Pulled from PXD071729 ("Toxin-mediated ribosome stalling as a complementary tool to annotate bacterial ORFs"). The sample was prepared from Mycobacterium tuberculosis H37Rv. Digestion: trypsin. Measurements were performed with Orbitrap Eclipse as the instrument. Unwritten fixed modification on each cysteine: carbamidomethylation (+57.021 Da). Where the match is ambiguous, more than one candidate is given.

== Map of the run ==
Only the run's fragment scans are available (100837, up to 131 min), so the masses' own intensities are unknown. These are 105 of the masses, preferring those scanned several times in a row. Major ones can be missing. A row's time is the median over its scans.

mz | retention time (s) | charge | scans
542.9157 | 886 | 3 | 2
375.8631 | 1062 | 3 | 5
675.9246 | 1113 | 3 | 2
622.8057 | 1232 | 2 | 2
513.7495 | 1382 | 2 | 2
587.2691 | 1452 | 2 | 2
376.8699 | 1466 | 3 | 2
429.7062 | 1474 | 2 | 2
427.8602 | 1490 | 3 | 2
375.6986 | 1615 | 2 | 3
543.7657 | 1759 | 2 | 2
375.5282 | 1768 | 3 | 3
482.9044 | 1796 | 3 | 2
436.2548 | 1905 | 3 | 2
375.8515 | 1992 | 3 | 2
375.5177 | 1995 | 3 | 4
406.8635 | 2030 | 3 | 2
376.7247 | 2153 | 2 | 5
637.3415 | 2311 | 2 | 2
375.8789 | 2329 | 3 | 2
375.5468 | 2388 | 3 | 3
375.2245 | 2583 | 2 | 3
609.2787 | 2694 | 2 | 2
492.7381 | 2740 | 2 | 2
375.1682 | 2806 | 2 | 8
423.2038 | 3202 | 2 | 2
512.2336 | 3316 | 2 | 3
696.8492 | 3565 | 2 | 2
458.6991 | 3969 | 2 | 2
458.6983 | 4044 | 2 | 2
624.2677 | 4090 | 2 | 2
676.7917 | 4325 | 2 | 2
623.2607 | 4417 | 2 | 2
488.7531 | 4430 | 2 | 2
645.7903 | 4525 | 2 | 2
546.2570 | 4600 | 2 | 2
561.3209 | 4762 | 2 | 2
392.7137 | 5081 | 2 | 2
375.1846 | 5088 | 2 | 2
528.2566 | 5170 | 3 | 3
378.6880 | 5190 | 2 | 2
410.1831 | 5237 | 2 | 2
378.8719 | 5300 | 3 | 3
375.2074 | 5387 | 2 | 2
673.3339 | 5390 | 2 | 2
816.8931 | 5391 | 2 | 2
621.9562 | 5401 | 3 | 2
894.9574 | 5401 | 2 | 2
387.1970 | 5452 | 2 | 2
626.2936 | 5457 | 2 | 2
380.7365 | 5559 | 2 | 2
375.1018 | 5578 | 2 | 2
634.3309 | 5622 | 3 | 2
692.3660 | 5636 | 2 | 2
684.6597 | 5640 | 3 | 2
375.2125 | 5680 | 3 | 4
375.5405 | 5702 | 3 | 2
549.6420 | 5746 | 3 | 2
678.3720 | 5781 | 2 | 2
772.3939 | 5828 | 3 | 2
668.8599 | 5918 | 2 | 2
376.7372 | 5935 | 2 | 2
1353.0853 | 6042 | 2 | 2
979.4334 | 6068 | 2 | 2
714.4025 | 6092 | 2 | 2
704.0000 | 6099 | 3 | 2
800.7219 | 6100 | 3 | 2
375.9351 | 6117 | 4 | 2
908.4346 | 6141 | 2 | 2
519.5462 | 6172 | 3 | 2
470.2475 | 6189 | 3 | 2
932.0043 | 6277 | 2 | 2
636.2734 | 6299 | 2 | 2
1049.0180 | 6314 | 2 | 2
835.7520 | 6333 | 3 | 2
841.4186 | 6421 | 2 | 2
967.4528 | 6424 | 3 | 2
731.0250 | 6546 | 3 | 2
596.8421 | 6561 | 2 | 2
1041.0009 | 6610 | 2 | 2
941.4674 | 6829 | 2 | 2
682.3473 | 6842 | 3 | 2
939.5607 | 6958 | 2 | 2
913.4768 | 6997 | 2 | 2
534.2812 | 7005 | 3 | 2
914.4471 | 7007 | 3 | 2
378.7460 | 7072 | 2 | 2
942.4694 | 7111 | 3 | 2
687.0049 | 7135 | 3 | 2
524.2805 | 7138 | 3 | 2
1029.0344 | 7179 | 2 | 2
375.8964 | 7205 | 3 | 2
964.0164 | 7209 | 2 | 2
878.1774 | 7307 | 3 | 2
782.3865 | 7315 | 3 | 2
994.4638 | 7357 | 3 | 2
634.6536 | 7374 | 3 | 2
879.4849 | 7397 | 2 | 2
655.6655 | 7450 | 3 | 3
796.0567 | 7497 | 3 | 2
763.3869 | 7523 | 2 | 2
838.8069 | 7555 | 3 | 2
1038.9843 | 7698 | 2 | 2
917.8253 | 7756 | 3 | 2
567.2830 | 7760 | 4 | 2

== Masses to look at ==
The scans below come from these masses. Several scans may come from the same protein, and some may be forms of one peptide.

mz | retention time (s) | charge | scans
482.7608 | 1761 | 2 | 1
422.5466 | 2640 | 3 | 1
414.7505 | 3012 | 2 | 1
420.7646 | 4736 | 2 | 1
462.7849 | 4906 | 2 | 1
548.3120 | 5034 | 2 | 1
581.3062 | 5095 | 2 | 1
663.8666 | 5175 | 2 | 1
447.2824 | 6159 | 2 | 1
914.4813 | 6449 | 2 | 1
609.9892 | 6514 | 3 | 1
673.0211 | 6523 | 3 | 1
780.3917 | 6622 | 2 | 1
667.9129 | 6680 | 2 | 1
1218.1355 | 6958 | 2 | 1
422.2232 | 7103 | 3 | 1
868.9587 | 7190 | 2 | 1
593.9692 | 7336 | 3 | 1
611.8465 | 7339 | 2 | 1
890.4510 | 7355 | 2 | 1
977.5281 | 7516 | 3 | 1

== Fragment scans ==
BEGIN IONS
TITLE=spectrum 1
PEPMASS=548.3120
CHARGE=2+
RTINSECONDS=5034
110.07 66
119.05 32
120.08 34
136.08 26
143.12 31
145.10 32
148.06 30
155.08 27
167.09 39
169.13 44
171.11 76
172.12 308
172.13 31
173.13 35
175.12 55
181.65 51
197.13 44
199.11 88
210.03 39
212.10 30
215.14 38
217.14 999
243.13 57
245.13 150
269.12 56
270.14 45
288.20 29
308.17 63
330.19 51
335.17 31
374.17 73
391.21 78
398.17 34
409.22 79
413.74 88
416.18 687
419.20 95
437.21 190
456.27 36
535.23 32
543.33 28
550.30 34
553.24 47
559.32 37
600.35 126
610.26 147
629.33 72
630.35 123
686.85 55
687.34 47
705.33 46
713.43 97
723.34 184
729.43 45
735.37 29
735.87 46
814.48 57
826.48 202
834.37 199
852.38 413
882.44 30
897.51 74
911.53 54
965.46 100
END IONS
Peaks accounted for: 175.12 y(1) +R | 559.32 y(5) | 630.35 y(6) +A | 729.43 y(7) +V | 826.48 y(8) +P | 413.74 y(8)^2 | 897.51 y(9) +A | 199.11 b(2) +TP | 270.14 b(3) +A | 171.11 a(2)
Suggested sequence: TPAPVAAEIAR
Confidence in the match: 90%
Other contenders: none
Apparently also in the isolation window: MIEIGHPGGGE/2 at m/z 548.76, with 148.06 y(1) | 245.13 b(2) | 374.17 b(3) | 416.18 y(5) | 553.24 y(6) | 610.26 y(7) | 723.34 y(8) | 852.38 y(9) | 965.46 y(10)

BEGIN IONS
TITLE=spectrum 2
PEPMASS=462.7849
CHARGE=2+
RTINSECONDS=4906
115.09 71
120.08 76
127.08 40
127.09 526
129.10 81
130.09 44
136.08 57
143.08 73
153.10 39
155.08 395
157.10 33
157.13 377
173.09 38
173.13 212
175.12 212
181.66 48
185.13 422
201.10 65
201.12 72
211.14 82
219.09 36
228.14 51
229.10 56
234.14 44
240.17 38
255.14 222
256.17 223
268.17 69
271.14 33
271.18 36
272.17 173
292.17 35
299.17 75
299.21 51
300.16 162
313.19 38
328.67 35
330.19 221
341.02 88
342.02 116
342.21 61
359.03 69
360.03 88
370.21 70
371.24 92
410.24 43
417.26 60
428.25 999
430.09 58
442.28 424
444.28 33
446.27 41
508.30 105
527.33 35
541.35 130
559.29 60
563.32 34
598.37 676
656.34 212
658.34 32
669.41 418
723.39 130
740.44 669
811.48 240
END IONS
Peaks accounted for: 175.12 y(1) +R | 272.17 y(2) +P | 371.24 y(3) +V | 442.28 y(4) +A | 541.35 y(5) +V | 271.18 y(5)^2 | 598.37 y(6) +G | 669.41 y(7) +A | 740.44 y(8) +A | 811.48 y(9) +A | 185.13 b(2) +LA | 256.17 b(3) +A | 255.14 y(2)-NH3 | 157.13 a(2) | 115.09 internal-AA-CO | 129.10 internal-GV-CO | 143.08 internal-AA | 157.10 internal-GV | 228.14 internal-AGV | 271.14 internal-AAAG | 299.17 internal-AAGV
Suggested sequence: LAAAGVAVPR
Confidence in the match: 99%
Other contenders: none
Apparently also in the isolation window: GPLPMPPSK/2 at m/z 462.26, with 155.08 b(2) | 234.14 y(2) | 268.17 b(3) | 428.25 y(4) | 559.29 y(5) | 656.34 y(6)

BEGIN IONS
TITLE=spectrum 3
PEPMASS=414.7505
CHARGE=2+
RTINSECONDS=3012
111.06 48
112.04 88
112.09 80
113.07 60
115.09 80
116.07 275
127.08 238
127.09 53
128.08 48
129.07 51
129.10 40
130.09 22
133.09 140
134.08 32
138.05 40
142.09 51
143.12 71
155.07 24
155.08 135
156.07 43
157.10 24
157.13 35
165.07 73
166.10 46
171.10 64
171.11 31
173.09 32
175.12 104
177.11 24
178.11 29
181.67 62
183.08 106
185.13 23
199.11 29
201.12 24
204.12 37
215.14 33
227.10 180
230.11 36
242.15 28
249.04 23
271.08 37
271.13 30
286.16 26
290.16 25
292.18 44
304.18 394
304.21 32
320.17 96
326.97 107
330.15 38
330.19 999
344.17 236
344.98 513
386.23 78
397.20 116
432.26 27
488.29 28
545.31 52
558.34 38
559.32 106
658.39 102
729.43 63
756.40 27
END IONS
Peaks accounted for: 175.12 y(1) +R | 488.29 y(4) +ELA | 559.32 y(5) +A | 658.39 y(6) +V | 729.43 y(7) +A | 171.11 b(2) +VA | 143.12 a(2) | 112.09 imm R-NH3
Suggested sequence: VAVAELAR
Confidence in the match: 90%
Other contenders: none

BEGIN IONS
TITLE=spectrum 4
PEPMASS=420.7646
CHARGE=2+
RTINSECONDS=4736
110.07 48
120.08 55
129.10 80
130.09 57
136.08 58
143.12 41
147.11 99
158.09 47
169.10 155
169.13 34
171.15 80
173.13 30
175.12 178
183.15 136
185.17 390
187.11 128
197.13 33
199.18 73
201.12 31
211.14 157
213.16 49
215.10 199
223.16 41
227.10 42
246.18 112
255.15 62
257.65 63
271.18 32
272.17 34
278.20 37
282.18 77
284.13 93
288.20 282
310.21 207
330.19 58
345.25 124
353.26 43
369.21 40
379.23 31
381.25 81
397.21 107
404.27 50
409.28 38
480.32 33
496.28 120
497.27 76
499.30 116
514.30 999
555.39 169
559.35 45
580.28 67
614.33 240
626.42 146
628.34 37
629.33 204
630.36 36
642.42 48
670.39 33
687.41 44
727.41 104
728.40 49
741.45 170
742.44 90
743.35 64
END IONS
Peaks accounted for: 147.11 y(1) +K | 246.18 y(2) +V | 345.25 y(3) +V | 555.39 y(5) +PI | 278.20 y(5)^2 | 626.42 y(6) +A | 741.45 y(7) +D | 215.10 b(2) +VD | 496.28 b(5) +API | 129.10 y(1)-H2O | 130.09 y(1)-NH3 | 187.11 a(2) | 282.18 internal-API | 284.13 internal-DAP | 310.21 internal-PIV | 381.25 internal-APIV | 397.21 internal-DAPI | 409.28 internal-PIVV
Suggested sequence: VDAPIVVK
Confidence in the match: 99%
Other contenders: none

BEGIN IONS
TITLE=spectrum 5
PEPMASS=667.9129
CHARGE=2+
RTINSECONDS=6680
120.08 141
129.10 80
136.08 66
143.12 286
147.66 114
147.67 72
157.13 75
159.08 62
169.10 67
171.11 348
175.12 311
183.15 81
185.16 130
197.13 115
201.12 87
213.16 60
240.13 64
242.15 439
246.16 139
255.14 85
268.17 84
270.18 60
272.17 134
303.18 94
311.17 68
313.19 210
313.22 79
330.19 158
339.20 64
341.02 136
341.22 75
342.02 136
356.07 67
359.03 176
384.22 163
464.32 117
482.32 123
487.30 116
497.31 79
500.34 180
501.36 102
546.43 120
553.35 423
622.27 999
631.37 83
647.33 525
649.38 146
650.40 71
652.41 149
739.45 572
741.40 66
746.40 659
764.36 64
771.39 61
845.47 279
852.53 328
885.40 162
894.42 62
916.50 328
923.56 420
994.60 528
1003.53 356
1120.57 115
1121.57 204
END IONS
Peaks accounted for: 175.12 y(1) +R | 272.17 y(2) +P | 553.35 y(5) +PAL | 652.41 y(6) +V | 739.45 y(7) +S | 852.53 y(8) +L | 923.56 y(9) +A | 994.60 y(10) +A | 171.11 b(2) +VA | 242.15 b(3) +A | 341.22 b(4) +V | 255.14 y(2)-NH3 | 143.12 a(2) | 313.22 a(4) | 268.17 internal-VPA | 313.19 internal-AAVA
Suggested sequence: VAAVAALSVPALPR
Confidence in the match: 99%
Other contenders: none

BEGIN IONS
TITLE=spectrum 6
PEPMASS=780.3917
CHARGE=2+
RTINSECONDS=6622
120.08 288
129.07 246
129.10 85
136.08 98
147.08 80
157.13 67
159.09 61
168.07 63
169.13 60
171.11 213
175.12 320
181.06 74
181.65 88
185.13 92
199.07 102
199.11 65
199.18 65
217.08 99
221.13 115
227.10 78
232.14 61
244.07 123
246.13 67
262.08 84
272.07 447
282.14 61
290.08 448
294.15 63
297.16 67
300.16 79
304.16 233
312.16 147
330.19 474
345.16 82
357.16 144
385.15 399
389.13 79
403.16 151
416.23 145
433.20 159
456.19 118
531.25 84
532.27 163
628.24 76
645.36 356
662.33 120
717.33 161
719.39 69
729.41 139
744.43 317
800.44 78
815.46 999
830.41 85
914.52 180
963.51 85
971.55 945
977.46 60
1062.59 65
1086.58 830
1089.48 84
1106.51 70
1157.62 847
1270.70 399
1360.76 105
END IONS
Peaks accounted for: 175.12 y(1) +R | 304.16 y(2) +E | 433.20 y(3) +E | 532.27 y(4) +V | 645.36 y(5) +L | 744.43 y(6) +V | 815.46 y(7) +A | 914.52 y(8) +V | 971.55 y(9) +G | 1086.58 y(10) +D | 1157.62 y(11) +A | 1270.70 y(12) +L | 290.08 b(2) +EC | 403.16 b(3) +L | 272.07 b(2)-H2O | 385.15 b(3)-H2O | 456.19 b(4)-H2O | 628.24 b(6)-H2O | 262.08 a(2) | 157.13 internal-LA-CO | 171.11 internal-VA | 185.13 internal-LA | 300.16 internal-LAD | 345.16 internal-CLA
Suggested sequence: ECLADGVAVLVEER
Confidence in the match: 99%
Other contenders: none

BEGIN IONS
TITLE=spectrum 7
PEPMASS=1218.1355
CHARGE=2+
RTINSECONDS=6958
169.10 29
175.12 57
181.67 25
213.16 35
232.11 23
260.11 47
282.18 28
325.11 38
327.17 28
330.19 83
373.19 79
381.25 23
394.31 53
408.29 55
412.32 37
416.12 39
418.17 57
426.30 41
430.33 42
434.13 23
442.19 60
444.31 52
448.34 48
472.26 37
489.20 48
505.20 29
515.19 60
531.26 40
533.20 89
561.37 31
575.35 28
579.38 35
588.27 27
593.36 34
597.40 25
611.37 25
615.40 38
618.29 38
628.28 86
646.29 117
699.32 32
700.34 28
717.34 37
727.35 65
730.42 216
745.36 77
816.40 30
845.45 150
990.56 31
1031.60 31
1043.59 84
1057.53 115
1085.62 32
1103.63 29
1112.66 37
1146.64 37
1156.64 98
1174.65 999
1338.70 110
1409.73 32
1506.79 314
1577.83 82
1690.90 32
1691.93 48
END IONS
Peaks accounted for: 175.12 y(1) +R | 730.42 y(7) | 845.45 y(8) +D | 1057.53 y(10) +PD | 1338.70 y(13) +PAL | 1409.73 y(14) +A | 1506.79 y(15) +P | 1577.83 y(16) +A | 1690.90 y(17) +I | 434.13 b(4) | 533.20 b(5) +V | 646.29 b(6) +L | 745.36 b(7) +V | 416.12 b(4)-H2O | 515.19 b(5)-H2O | 628.28 b(6)-H2O | 727.35 b(7)-H2O | 618.29 a(6) | 282.18 internal-IAP | 373.19 internal-CVL | 381.25 internal-VIAP | 472.26 internal-CVLV
Suggested sequence: DGTCVLVIAPAPALPDDLATAAQR
Confidence in the match: 99%
Other contenders: none

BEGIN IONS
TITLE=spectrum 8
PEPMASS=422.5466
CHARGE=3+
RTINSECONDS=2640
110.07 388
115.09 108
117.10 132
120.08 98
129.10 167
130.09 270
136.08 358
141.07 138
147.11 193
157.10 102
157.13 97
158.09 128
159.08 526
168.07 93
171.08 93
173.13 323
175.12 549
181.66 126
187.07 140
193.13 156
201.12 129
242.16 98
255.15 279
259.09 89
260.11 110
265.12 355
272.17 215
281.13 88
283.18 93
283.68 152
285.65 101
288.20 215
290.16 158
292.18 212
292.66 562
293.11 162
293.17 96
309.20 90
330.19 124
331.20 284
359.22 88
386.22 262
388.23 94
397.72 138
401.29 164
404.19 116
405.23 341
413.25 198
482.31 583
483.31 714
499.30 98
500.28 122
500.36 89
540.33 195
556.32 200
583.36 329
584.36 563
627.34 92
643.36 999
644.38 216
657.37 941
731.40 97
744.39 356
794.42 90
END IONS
Peaks accounted for: 175.12 y(1) +R | 657.37 y(6) | 794.42 y(7) +H | 397.72 y(7)^2 | 187.07 b(2) +DA | 404.19 b(8)^2 | 158.09 y(1)-NH3 | 159.08 a(2) | 110.07 imm H
Suggested sequence: DADGLHPTNLGR
Confidence in the match: 90%
Other contenders: none

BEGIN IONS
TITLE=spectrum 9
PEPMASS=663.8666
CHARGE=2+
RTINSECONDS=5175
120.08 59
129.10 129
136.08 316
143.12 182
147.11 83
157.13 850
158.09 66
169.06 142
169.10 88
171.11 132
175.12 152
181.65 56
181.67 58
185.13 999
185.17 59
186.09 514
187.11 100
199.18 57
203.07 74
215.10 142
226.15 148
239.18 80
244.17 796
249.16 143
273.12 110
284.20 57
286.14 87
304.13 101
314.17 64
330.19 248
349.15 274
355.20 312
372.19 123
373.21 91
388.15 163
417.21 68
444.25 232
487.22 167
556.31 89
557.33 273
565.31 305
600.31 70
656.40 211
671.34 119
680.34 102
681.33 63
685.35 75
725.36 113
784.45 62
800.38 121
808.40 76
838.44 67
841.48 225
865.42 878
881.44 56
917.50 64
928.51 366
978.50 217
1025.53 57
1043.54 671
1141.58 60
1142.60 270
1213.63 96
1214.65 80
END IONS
Peaks accounted for: 147.11 y(1) +K | 244.17 y(2) +P | 373.21 y(3) +E | 444.25 y(4) +A | 557.33 y(5) +L | 656.40 y(6) +V | 784.45 y(7) +Q | 841.48 y(8) +G | 928.51 y(9) +S | 1043.54 y(10) +D | 1142.60 y(11) +V | 185.13 b(2) +LA | 284.20 b(3) +V | 671.34 b(7) | 129.10 y(1)-H2O | 226.15 y(2)-H2O | 355.20 y(3)-H2O | 1025.53 y(10)-H2O | 157.13 a(2) | 143.12 internal-AV-CO | 171.11 internal-AV | 187.11 internal-VD-CO | 203.07 internal-DS | 215.10 internal-VD | 273.12 internal-SGQ | 286.14 internal-AVD | 314.17 internal-LAE | 372.19 internal-SGQV | 388.15 internal-DSGQ
Suggested sequence: LAVDSGQVLAEPK
Confidence in the match: 99%
Other contenders: none
Apparently also in the isolation window: ANYIGQDGLYGR/2 at m/z 663.83, with 175.12 y(1) | 186.09 b(2) | 349.15 b(3) | 565.31 y(5) | 680.34 y(6) | 865.42 y(8) | 978.50 y(9)

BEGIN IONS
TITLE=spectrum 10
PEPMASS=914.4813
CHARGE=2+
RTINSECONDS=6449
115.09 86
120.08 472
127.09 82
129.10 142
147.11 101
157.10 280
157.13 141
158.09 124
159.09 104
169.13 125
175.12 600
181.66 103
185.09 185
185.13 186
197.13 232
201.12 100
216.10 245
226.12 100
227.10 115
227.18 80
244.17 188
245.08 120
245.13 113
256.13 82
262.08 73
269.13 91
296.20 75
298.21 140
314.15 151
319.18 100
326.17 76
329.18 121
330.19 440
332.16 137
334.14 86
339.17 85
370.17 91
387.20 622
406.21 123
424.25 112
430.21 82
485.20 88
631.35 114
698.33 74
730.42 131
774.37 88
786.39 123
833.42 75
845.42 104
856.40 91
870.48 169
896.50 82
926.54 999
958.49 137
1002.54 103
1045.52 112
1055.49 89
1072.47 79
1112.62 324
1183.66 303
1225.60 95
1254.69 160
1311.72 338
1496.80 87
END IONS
Peaks accounted for: 175.12 y(1) +R | 631.35 y(5) | 730.42 y(6) +V | 926.54 y(8) +PV | 1112.62 y(9) +W | 1183.66 y(10) +A | 1254.69 y(11) +A | 1311.72 y(12) +G | 1496.80 y(14) +GQ | 185.09 b(2) +SP | 332.16 b(3) +F | 158.09 y(1)-NH3 | 314.15 b(3)-H2O | 698.33 b(8)-H2O | 157.10 a(2) | 169.13 internal-PV-CO | 197.13 internal-PV | 201.12 internal-TV | 245.13 internal-PF | 296.20 internal-PVV | 329.18 internal-VQT | 424.25 internal-PVVQ | 430.21 internal-PFGQ | 120.08 imm F | 159.09 imm W
Suggested sequence: SPFGQGAAWPVVQTVQR
Confidence in the match: 99%
Other contenders: none

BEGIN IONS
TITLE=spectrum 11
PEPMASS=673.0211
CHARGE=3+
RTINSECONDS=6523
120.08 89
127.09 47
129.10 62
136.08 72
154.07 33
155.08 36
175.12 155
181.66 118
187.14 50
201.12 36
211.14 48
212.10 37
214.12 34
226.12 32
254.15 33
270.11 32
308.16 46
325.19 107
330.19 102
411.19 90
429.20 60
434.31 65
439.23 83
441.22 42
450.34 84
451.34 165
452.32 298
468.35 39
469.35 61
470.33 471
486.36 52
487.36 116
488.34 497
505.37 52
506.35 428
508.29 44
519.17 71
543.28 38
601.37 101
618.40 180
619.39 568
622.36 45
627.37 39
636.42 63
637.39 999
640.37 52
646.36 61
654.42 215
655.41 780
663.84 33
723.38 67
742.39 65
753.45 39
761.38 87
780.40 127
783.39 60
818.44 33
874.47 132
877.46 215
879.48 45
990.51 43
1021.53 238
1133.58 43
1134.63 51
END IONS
Peaks accounted for: 175.12 y(1) +R | 508.29 y(4) +AYV | 723.38 y(6) +SQ | 780.40 y(7) +G | 877.46 y(8) +P | 439.23 y(8)^2 | 640.37 b(7) | 753.45 b(8) +L | 622.36 b(7)-H2O | 136.08 imm Y
Suggested sequence: TPGLGTILVGDDPGSQAYVR via the M+1 peak
Confidence in the match: 90%
Other contenders: none

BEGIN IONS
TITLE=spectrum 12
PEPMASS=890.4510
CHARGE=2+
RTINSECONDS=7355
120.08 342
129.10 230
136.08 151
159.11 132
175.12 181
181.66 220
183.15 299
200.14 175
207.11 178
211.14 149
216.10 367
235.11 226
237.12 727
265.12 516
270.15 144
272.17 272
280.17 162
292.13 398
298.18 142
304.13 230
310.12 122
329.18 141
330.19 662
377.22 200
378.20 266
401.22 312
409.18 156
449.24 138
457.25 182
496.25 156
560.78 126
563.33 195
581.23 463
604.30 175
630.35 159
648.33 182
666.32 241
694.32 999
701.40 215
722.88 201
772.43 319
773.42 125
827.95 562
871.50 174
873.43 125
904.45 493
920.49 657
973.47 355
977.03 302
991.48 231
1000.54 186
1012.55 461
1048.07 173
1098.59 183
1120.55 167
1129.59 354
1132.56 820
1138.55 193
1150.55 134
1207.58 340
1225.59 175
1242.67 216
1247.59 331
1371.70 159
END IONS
Peaks accounted for: 175.12 y(1) +R | 563.33 y(5) | 920.49 y(8) +EID | 1132.56 y(10) +PD | 1247.59 y(11) +D | 235.11 b(2) +YA | 292.13 b(3) +G | 648.33 b(6) +IKD | 207.11 a(2) | 120.08 imm F | 136.08 imm Y
Suggested sequence: YAGIKDPDEIDVFAAR
Confidence in the match: 90%
Other contenders: none
Apparently also in the isolation window: TYLAMCSVEGGMEIEEVAATKPER/3 at m/z 891.09, with 265.12 b(2) | 378.20 b(3) | 401.22 y(3) | 449.24 b(4) | 701.40 y(6) | 772.43 y(7) | 871.50 y(8) | 1000.54 y(9) | 1129.59 y(10) | 1242.67 y(11)

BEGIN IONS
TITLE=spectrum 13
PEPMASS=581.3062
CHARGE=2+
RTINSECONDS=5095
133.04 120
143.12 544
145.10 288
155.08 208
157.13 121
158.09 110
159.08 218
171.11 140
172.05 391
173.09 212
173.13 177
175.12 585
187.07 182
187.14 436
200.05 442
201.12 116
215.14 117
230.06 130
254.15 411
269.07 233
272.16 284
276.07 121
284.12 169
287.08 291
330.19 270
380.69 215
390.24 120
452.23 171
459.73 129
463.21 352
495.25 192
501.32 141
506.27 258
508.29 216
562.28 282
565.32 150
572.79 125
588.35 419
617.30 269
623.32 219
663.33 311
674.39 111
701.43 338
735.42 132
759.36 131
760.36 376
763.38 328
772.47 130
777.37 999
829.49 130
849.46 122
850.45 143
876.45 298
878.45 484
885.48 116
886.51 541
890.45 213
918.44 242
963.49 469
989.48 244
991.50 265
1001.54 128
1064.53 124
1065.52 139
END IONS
Peaks accounted for: 175.12 y(1) +R | 463.21 y(4) +ACG | 562.28 y(5) +V | 663.33 y(6) +T | 777.37 y(7) +N | 890.45 y(8) +I | 991.50 y(9) +T | 171.11 b(2) +GI | 272.16 b(3) +T | 158.09 y(1)-NH3 | 759.36 y(7)-H2O | 254.15 b(3)-H2O | 143.12 a(2) | 133.04 imm C(cam)
Suggested sequence: GITINTVACGR
Confidence in the match: 99%
Other contenders: none
Apparently also in the isolation window: CDGGALSAAALR/2 at m/z 581.29, with 276.07 b(2) | 501.32 y(5) | 588.35 y(6) | 701.43 y(7) | 772.47 y(8) | 829.49 y(9) | 886.51 y(10) | 1001.54 y(11)

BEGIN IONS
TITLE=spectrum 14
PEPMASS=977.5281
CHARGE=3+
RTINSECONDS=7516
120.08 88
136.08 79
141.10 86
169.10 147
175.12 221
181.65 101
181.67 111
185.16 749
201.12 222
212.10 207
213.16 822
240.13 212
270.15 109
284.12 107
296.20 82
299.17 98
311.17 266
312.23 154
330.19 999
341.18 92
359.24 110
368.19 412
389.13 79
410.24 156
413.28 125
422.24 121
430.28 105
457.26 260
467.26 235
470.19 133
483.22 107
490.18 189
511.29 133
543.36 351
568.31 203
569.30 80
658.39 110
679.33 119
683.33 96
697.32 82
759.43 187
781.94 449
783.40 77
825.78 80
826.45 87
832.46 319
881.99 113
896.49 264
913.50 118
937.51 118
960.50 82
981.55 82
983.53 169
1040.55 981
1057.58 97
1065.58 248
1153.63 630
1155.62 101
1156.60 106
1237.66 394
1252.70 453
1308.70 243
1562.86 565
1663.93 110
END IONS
Peaks accounted for: 175.12 y(1) +R | 359.24 y(3) +AL | 430.28 y(4) +A | 543.36 y(5) +L | 658.39 y(6) +D | 759.43 y(7) +T | 896.49 y(8) +H | 983.53 y(9) +S | 1040.55 y(10) +G | 1153.63 y(11) +I | 1252.70 y(12) +V | 1562.86 y(15) +PNV | 781.94 y(15)^2 | 1663.93 y(16) +T | 832.46 y(16)^2 | 881.99 y(17)^2 +V | 981.55 y(19)^2 +AQ | 1065.58 y(21)^2 +PA | 213.16 b(2) +VL | 312.23 b(3) +V | 413.28 b(4) +T | 568.31 y(11)-H2O^2 | 937.51 y(18)-NH3^2 | 783.40 b(8)-H2O | 185.16 a(2) | 141.10 internal-PA-CO | 169.10 internal-PA | 201.12 internal-VT | 212.10 internal-PN | 240.13 internal-PAA | 284.12 internal-DPA | 299.17 internal-AQV | 311.17 internal-PNV | 368.19 internal-PAAQ | 389.13 internal-SADD | 410.24 internal-PNVV | 467.26 internal-PAAQV
Suggested sequence: VLVTSADDPAAQVTPNVVIGSHTDLAALR
Confidence in the match: 99%
Other contenders: none

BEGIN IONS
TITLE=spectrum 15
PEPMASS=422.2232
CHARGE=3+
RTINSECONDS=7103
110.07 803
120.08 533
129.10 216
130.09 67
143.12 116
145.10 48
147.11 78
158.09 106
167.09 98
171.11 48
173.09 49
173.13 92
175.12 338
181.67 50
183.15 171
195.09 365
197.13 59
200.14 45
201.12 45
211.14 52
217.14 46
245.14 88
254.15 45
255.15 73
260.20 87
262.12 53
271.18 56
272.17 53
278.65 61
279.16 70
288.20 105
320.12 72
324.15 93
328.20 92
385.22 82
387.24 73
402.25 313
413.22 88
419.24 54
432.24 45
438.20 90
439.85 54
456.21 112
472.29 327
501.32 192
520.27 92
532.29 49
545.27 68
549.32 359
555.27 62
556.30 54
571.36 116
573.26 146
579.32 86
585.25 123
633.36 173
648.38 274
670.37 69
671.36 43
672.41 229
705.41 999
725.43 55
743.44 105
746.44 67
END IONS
Peaks accounted for: 147.11 y(1) +K | 260.20 y(2) +L | 432.24 y(4) +GD | 579.32 y(5) +F | 173.09 b(2) +AT | 573.26 b(5) +RDE | 129.10 y(1)-H2O | 130.09 y(1)-NH3 | 145.10 a(2) | 120.08 imm F
Suggested sequence: ATRDEIFGDLK
Confidence in the match: 85%
Other contenders: none
Apparently also in the isolation window: HGFGVGLR/2 at m/z 421.74, with 175.12 y(1) | 195.09 b(2) | 288.20 y(2) | 501.32 y(5) | 555.27 b(6) | 648.38 y(6) | 705.41 y(7)

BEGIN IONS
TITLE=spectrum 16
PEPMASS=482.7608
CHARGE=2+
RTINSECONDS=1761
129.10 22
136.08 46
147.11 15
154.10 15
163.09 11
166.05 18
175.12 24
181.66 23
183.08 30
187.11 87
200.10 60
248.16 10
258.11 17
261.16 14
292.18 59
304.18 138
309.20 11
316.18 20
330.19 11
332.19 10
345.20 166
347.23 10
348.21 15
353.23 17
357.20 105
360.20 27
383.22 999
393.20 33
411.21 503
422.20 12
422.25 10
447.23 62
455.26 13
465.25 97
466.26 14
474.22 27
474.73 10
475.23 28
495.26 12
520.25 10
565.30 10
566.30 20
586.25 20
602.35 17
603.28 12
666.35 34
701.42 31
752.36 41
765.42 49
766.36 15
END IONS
Peaks accounted for: 147.11 y(1) +K | 248.16 y(2) +T | 347.23 y(3) +V | 565.30 y(5) +AM(ox) | 666.35 y(6) +T | 765.42 y(7) +V | 200.10 b(2) +AQ | 129.10 y(1)-H2O | 602.35 y(6)-CH4SO | 701.42 y(7)-CH4SO | 183.08 b(2)-NH3
Suggested sequence: AQVTAM(ox)VTK
Confidence in the match: 99%
Other contenders: none
Apparently also in the isolation window: DVDAAYANK/2 at m/z 483.73, with 261.16 y(2) | 332.19 y(3) | 495.26 y(4) | 566.30 y(5) | 752.36 y(7)

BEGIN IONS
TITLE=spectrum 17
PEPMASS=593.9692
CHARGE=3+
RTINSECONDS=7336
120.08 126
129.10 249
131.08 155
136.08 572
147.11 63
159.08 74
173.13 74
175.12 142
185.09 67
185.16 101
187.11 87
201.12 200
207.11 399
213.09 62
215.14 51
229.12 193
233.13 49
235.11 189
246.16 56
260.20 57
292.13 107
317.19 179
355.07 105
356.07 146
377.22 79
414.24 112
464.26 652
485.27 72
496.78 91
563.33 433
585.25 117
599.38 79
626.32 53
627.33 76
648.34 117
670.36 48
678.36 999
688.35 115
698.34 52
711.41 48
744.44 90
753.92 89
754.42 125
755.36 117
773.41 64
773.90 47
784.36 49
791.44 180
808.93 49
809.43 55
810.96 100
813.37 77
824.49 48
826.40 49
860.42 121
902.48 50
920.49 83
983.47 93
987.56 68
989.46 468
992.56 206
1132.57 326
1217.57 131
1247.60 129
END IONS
Same neutral mass as scan 12, at another charge and at about the same time. Shared peaks include scan 12's b(2), b(3), b(6), y(1), y(5), y(8), y(10) and y(11).
Peaks accounted for: 175.12 y(1) +R | 246.16 y(2) +A | 317.19 y(3) +A | 464.26 y(4) +F | 563.33 y(5) +V | 678.36 y(6) +D | 791.44 y(7) +I | 920.49 y(8) +E | 1132.57 y(10) +PD | 1247.60 y(11) +D | 688.35 y(12)^2 +K | 773.41 y(14)^2 +GI | 808.93 y(15)^2 +A | 235.11 b(2) +YA | 292.13 b(3) +G | 648.34 b(6) +IKD | 860.42 b(8) +PD | 989.46 b(9) +E | 1217.57 b(11) +ID | 902.48 y(8)-H2O | 207.11 a(2) | 185.09 internal-DP-CO | 201.12 internal-ID-CO | 213.09 internal-DP | 229.12 internal-ID | 414.24 internal-GIKD | 120.08 imm F | 136.08 imm Y | 809.43 y(15)^2 M+1
Suggested sequence: YAGIKDPDEIDVFAAR
Confidence in the match: 99%
Other contenders: none

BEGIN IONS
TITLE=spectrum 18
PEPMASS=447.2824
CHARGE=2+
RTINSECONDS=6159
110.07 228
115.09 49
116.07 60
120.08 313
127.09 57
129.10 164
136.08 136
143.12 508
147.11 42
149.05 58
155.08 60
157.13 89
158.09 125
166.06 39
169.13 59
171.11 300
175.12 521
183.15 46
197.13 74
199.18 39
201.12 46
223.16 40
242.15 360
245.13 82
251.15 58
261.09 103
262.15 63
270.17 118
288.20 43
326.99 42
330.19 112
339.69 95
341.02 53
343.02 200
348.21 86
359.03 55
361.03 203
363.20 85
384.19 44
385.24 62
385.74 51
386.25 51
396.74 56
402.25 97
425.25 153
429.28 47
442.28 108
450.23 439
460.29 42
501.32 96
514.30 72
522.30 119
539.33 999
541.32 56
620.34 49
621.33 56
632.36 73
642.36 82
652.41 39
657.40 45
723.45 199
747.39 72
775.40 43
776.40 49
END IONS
Peaks accounted for: 175.12 y(1) +R | 288.20 y(2) +L | 442.28 y(4) +GP | 539.33 y(5) +P | 270.17 y(5)^2 | 652.41 y(6) +L | 723.45 y(7) +A | 171.11 b(2) +GI | 242.15 b(3) +A | 158.09 y(1)-NH3 | 425.25 y(4)-NH3 | 522.30 y(5)-NH3 | 143.12 a(2) | 127.09 internal-PG-CO | 155.08 internal-PG
Suggested sequence: GIALPGPLR
Confidence in the match: 99%
Other contenders: none

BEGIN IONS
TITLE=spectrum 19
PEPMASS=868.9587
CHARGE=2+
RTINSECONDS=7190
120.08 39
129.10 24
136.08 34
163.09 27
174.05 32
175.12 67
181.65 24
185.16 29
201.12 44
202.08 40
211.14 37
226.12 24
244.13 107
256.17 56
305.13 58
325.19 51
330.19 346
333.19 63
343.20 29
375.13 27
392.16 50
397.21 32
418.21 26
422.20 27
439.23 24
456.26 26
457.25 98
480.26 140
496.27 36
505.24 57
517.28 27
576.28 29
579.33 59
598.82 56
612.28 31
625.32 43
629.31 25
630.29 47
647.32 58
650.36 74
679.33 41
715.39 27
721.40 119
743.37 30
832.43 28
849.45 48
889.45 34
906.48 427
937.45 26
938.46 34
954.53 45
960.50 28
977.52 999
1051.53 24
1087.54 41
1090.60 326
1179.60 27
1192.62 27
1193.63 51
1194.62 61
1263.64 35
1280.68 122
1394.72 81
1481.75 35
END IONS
Peaks accounted for: 175.12 y(1) +R | 333.19 y(3) +GT | 480.26 y(4) +F | 579.33 y(5) +V | 650.36 y(6) +A | 721.40 y(7) +A | 849.45 y(8) +Q | 906.48 y(9) +G | 977.52 y(10) +A | 1090.60 y(11) +I | 1280.68 y(12) +W(kyn) | 1394.72 y(13) +N | 1481.75 y(14) +S | 256.17 b(3) +AAL | 343.20 b(4) +S | 647.32 b(6) +NW(kyn) | 832.43 y(8)-NH3 | 889.45 y(9)-NH3 | 960.50 y(10)-NH3 | 1263.64 y(12)-NH3 | 325.19 b(4)-H2O | 439.23 b(5)-H2O | 629.31 b(6)-H2O | 630.29 b(6)-NH3 | 743.37 b(7)-NH3 | 201.12 internal-LS | 202.08 internal-SN | 305.13 internal-NW(kyn) | 392.16 internal-SNW(kyn) | 418.21 internal-NW(kyn)I | 505.24 internal-LSNW(kyn) | 120.08 imm F
Suggested sequence: AALSNW(kyn)IAGQAAVFGTR
Confidence in the match: 90%
Other contenders: none

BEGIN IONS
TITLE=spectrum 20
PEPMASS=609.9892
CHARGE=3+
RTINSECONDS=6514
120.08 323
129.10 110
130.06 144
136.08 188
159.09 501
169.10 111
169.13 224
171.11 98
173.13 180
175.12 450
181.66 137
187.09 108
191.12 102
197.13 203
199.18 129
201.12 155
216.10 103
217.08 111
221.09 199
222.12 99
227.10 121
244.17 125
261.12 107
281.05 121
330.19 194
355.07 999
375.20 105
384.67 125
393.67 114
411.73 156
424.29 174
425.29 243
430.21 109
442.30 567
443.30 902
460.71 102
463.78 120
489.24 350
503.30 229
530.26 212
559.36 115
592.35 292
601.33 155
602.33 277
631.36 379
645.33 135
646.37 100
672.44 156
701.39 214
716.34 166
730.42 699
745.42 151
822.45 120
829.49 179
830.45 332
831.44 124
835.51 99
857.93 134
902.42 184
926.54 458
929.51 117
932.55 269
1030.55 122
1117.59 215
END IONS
The same neutral mass as scan 10, at another charge. Recurring here: scan 10's y(1), y(5), y(6) and y(8).
Peaks accounted for: 175.12 y(1) +R | 503.30 y(4) +TVQ | 631.36 y(5) +Q | 730.42 y(6) +V | 829.49 y(7) +V | 926.54 y(8) +P | 463.78 y(8)^2 | 822.45 y(15)^2 | 716.34 b(8) | 902.42 b(9) +W | 430.21 internal-PFGQ | 120.08 imm F | 159.09 imm W
Suggested sequence: SPFGQGAAWPVVQTVQR
Confidence in the match: 99%
Other contenders: none

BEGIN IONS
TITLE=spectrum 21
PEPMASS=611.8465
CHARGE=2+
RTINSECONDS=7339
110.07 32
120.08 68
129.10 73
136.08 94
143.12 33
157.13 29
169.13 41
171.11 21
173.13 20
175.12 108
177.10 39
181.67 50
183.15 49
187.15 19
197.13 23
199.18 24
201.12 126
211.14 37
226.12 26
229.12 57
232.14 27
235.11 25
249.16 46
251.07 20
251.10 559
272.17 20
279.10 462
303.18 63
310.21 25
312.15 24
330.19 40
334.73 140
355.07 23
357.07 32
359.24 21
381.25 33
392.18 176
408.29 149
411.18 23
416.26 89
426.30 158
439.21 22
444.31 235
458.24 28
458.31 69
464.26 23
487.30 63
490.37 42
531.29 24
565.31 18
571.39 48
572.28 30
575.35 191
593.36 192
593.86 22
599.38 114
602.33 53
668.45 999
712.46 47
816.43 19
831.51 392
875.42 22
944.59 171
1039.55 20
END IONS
Peaks accounted for: 175.12 y(1) +R | 359.24 y(3) +AL | 458.31 y(4) +V | 571.39 y(5) +I | 668.45 y(6) +P | 334.73 y(6)^2 | 831.51 y(7) +Y | 416.26 y(7)^2 | 944.59 y(8) +L | 279.10 b(2) +DY | 392.18 b(3) +L | 251.10 a(2) | 143.12 internal-VA-CO | 171.11 internal-VA | 183.15 internal-PI-CO | 211.14 internal-PI | 310.21 internal-PIV | 381.25 internal-PIVA | 136.08 imm Y
Suggested sequence: DYLYPIVALR
Confidence in the match: 99%
Other contenders: none

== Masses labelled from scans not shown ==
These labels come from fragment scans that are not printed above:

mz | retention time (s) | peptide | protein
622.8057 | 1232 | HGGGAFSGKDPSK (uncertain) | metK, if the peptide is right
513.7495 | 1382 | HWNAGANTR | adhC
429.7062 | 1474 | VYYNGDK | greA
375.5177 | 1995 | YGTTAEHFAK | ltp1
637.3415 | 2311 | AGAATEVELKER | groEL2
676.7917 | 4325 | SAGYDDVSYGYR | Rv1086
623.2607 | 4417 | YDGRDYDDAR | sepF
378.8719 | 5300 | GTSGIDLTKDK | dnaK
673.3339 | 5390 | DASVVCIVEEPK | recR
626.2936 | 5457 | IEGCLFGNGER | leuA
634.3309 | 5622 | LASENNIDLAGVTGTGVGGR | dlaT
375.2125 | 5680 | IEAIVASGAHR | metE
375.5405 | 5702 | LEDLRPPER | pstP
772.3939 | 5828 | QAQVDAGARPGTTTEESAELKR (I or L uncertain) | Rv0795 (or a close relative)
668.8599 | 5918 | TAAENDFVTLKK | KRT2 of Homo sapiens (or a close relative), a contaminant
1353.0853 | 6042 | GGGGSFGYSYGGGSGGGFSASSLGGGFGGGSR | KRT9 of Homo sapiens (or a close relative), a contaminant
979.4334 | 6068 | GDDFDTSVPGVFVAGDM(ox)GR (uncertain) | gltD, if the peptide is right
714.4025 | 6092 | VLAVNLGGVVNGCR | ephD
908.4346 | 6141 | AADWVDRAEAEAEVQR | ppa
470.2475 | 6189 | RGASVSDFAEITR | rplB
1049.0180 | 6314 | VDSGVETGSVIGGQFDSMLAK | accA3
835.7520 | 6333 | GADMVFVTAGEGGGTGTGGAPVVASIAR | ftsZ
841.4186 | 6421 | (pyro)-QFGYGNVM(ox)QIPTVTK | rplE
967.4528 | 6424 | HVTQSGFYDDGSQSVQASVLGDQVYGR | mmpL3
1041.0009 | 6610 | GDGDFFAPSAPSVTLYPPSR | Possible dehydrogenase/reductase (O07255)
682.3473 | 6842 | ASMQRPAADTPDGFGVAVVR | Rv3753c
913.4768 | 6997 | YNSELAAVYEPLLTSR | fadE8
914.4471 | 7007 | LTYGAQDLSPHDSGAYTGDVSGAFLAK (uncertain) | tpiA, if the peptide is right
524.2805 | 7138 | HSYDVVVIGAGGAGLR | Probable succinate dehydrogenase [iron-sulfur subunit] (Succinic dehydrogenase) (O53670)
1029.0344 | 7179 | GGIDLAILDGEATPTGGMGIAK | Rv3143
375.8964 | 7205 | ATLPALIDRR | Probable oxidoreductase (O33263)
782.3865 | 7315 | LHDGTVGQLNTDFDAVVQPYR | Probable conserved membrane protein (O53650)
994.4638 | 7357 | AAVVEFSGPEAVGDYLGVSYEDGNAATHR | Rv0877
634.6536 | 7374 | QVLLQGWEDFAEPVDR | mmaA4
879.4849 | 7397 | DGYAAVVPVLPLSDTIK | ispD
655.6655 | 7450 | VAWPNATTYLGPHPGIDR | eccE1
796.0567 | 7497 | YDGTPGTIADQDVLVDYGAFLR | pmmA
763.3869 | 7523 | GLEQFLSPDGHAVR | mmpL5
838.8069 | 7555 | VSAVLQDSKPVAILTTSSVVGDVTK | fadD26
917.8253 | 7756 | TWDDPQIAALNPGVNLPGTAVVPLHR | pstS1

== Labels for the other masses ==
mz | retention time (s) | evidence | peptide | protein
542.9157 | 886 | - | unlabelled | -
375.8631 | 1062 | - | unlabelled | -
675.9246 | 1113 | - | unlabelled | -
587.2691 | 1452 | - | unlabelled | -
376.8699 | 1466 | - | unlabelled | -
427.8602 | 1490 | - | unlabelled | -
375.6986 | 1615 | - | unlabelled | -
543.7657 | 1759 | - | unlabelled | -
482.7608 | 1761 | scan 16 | AQVTAM(ox)VTK | ruvC
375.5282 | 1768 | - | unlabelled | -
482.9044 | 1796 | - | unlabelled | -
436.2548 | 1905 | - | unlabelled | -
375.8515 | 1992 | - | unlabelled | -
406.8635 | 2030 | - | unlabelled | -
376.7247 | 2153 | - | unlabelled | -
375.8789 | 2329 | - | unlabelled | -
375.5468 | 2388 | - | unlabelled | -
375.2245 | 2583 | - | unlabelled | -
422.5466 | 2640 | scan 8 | DADGLHPTNLGR | folD
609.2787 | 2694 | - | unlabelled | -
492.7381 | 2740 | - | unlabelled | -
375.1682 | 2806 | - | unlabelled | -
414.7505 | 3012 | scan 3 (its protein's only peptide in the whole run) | VAVAELAR | glgM (rests on one peptide)
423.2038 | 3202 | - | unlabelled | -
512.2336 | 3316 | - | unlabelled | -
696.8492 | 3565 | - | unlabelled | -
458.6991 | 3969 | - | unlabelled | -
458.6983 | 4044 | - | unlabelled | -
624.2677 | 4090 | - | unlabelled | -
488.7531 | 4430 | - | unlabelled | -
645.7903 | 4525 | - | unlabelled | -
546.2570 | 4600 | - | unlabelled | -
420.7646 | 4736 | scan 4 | VDAPIVVK | purK
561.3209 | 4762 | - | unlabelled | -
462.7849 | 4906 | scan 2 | LAAAGVAVPR | purK
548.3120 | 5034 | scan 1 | TPAPVAAEIAR | Rv1856c
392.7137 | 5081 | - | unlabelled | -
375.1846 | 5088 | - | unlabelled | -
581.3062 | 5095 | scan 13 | GITINTVACGR | Rv1856c
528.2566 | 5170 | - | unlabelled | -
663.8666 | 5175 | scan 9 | LAVDSGQVLAEPK | hpf
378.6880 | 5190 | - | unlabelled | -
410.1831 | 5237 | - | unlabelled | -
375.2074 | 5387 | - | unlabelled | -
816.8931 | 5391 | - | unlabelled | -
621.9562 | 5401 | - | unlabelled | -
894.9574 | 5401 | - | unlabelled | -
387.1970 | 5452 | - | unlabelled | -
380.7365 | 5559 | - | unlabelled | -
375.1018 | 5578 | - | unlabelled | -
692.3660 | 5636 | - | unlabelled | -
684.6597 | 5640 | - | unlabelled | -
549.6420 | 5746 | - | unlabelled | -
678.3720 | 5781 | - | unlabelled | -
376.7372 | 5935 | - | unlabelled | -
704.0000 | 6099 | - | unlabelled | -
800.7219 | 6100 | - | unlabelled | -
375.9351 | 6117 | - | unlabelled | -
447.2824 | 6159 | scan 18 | GIALPGPLR | ER-bound oxygenase mpaB/mpaB'/Rubber oxygenase catalytic domain-containing protein (O53682)
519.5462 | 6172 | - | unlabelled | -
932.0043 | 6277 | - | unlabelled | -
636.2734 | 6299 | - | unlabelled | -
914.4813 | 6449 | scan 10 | SPFGQGAAWPVVQTVQR | purK
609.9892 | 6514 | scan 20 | SPFGQGAAWPVVQTVQR | purK
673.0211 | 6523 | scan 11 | TPGLGTILVGDDPGSQAYVR via the M+1 peak | folD
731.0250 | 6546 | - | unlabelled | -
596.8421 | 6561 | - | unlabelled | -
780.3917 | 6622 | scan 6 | ECLADGVAVLVEER | purK
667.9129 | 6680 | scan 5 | VAAVAALSVPALPR | ephA
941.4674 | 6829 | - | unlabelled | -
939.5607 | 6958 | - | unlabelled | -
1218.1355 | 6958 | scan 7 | DGTCVLVIAPAPALPDDLATAAQR | purK
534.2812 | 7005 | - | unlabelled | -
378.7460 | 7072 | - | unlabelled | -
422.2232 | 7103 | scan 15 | ATRDEIFGDLK | folD
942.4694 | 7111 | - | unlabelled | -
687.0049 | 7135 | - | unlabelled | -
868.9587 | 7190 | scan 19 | AALSNW(kyn)IAGQAAVFGTR | Rv1856c
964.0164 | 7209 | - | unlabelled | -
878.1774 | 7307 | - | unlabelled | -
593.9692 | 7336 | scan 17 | YAGIKDPDEIDVFAAR | purK
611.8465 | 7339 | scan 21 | DYLYPIVALR | ER-bound oxygenase mpaB/mpaB'/Rubber oxygenase catalytic domain-containing protein (O53682)
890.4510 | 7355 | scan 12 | YAGIKDPDEIDVFAAR | purK
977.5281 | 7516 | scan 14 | VLVTSADDPAAQVTPNVVIGSHTDLAALR | purK
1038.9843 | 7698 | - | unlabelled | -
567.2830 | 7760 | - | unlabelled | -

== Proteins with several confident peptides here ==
- Scans 1, 13 and 19: 3 peptides of Putative oxidoreductase Rv1856c (Rv1856c, P9WGQ1). These scans cover residues 145-172 and 184-194 of its 223 residues.
- Scans 2, 4, 6, 7, 10, 12, 14, 17 and 20: 7 peptides of N5-carboxyaminoimidazole ribonucleotide synthase (purK, P9WHL9). These scans cover residues 45-73, 124-157, 183-196 and 210-250 of its 429 residues.
- Scans 8, 11 and 15: 3 peptides of Bifunctional protein FolD (folD, P9WG81). These scans cover residues 10-20, 32-51 and 118-129 of its 281 residues.
- Scans 18 and 21: 2 peptides of ER-bound oxygenase mpaB/mpaB'/Rubber oxygenase catalytic domain-containing protein (Rv0276, O53682). These scans cover residues 210-219 and 222-230 of its 306 residues.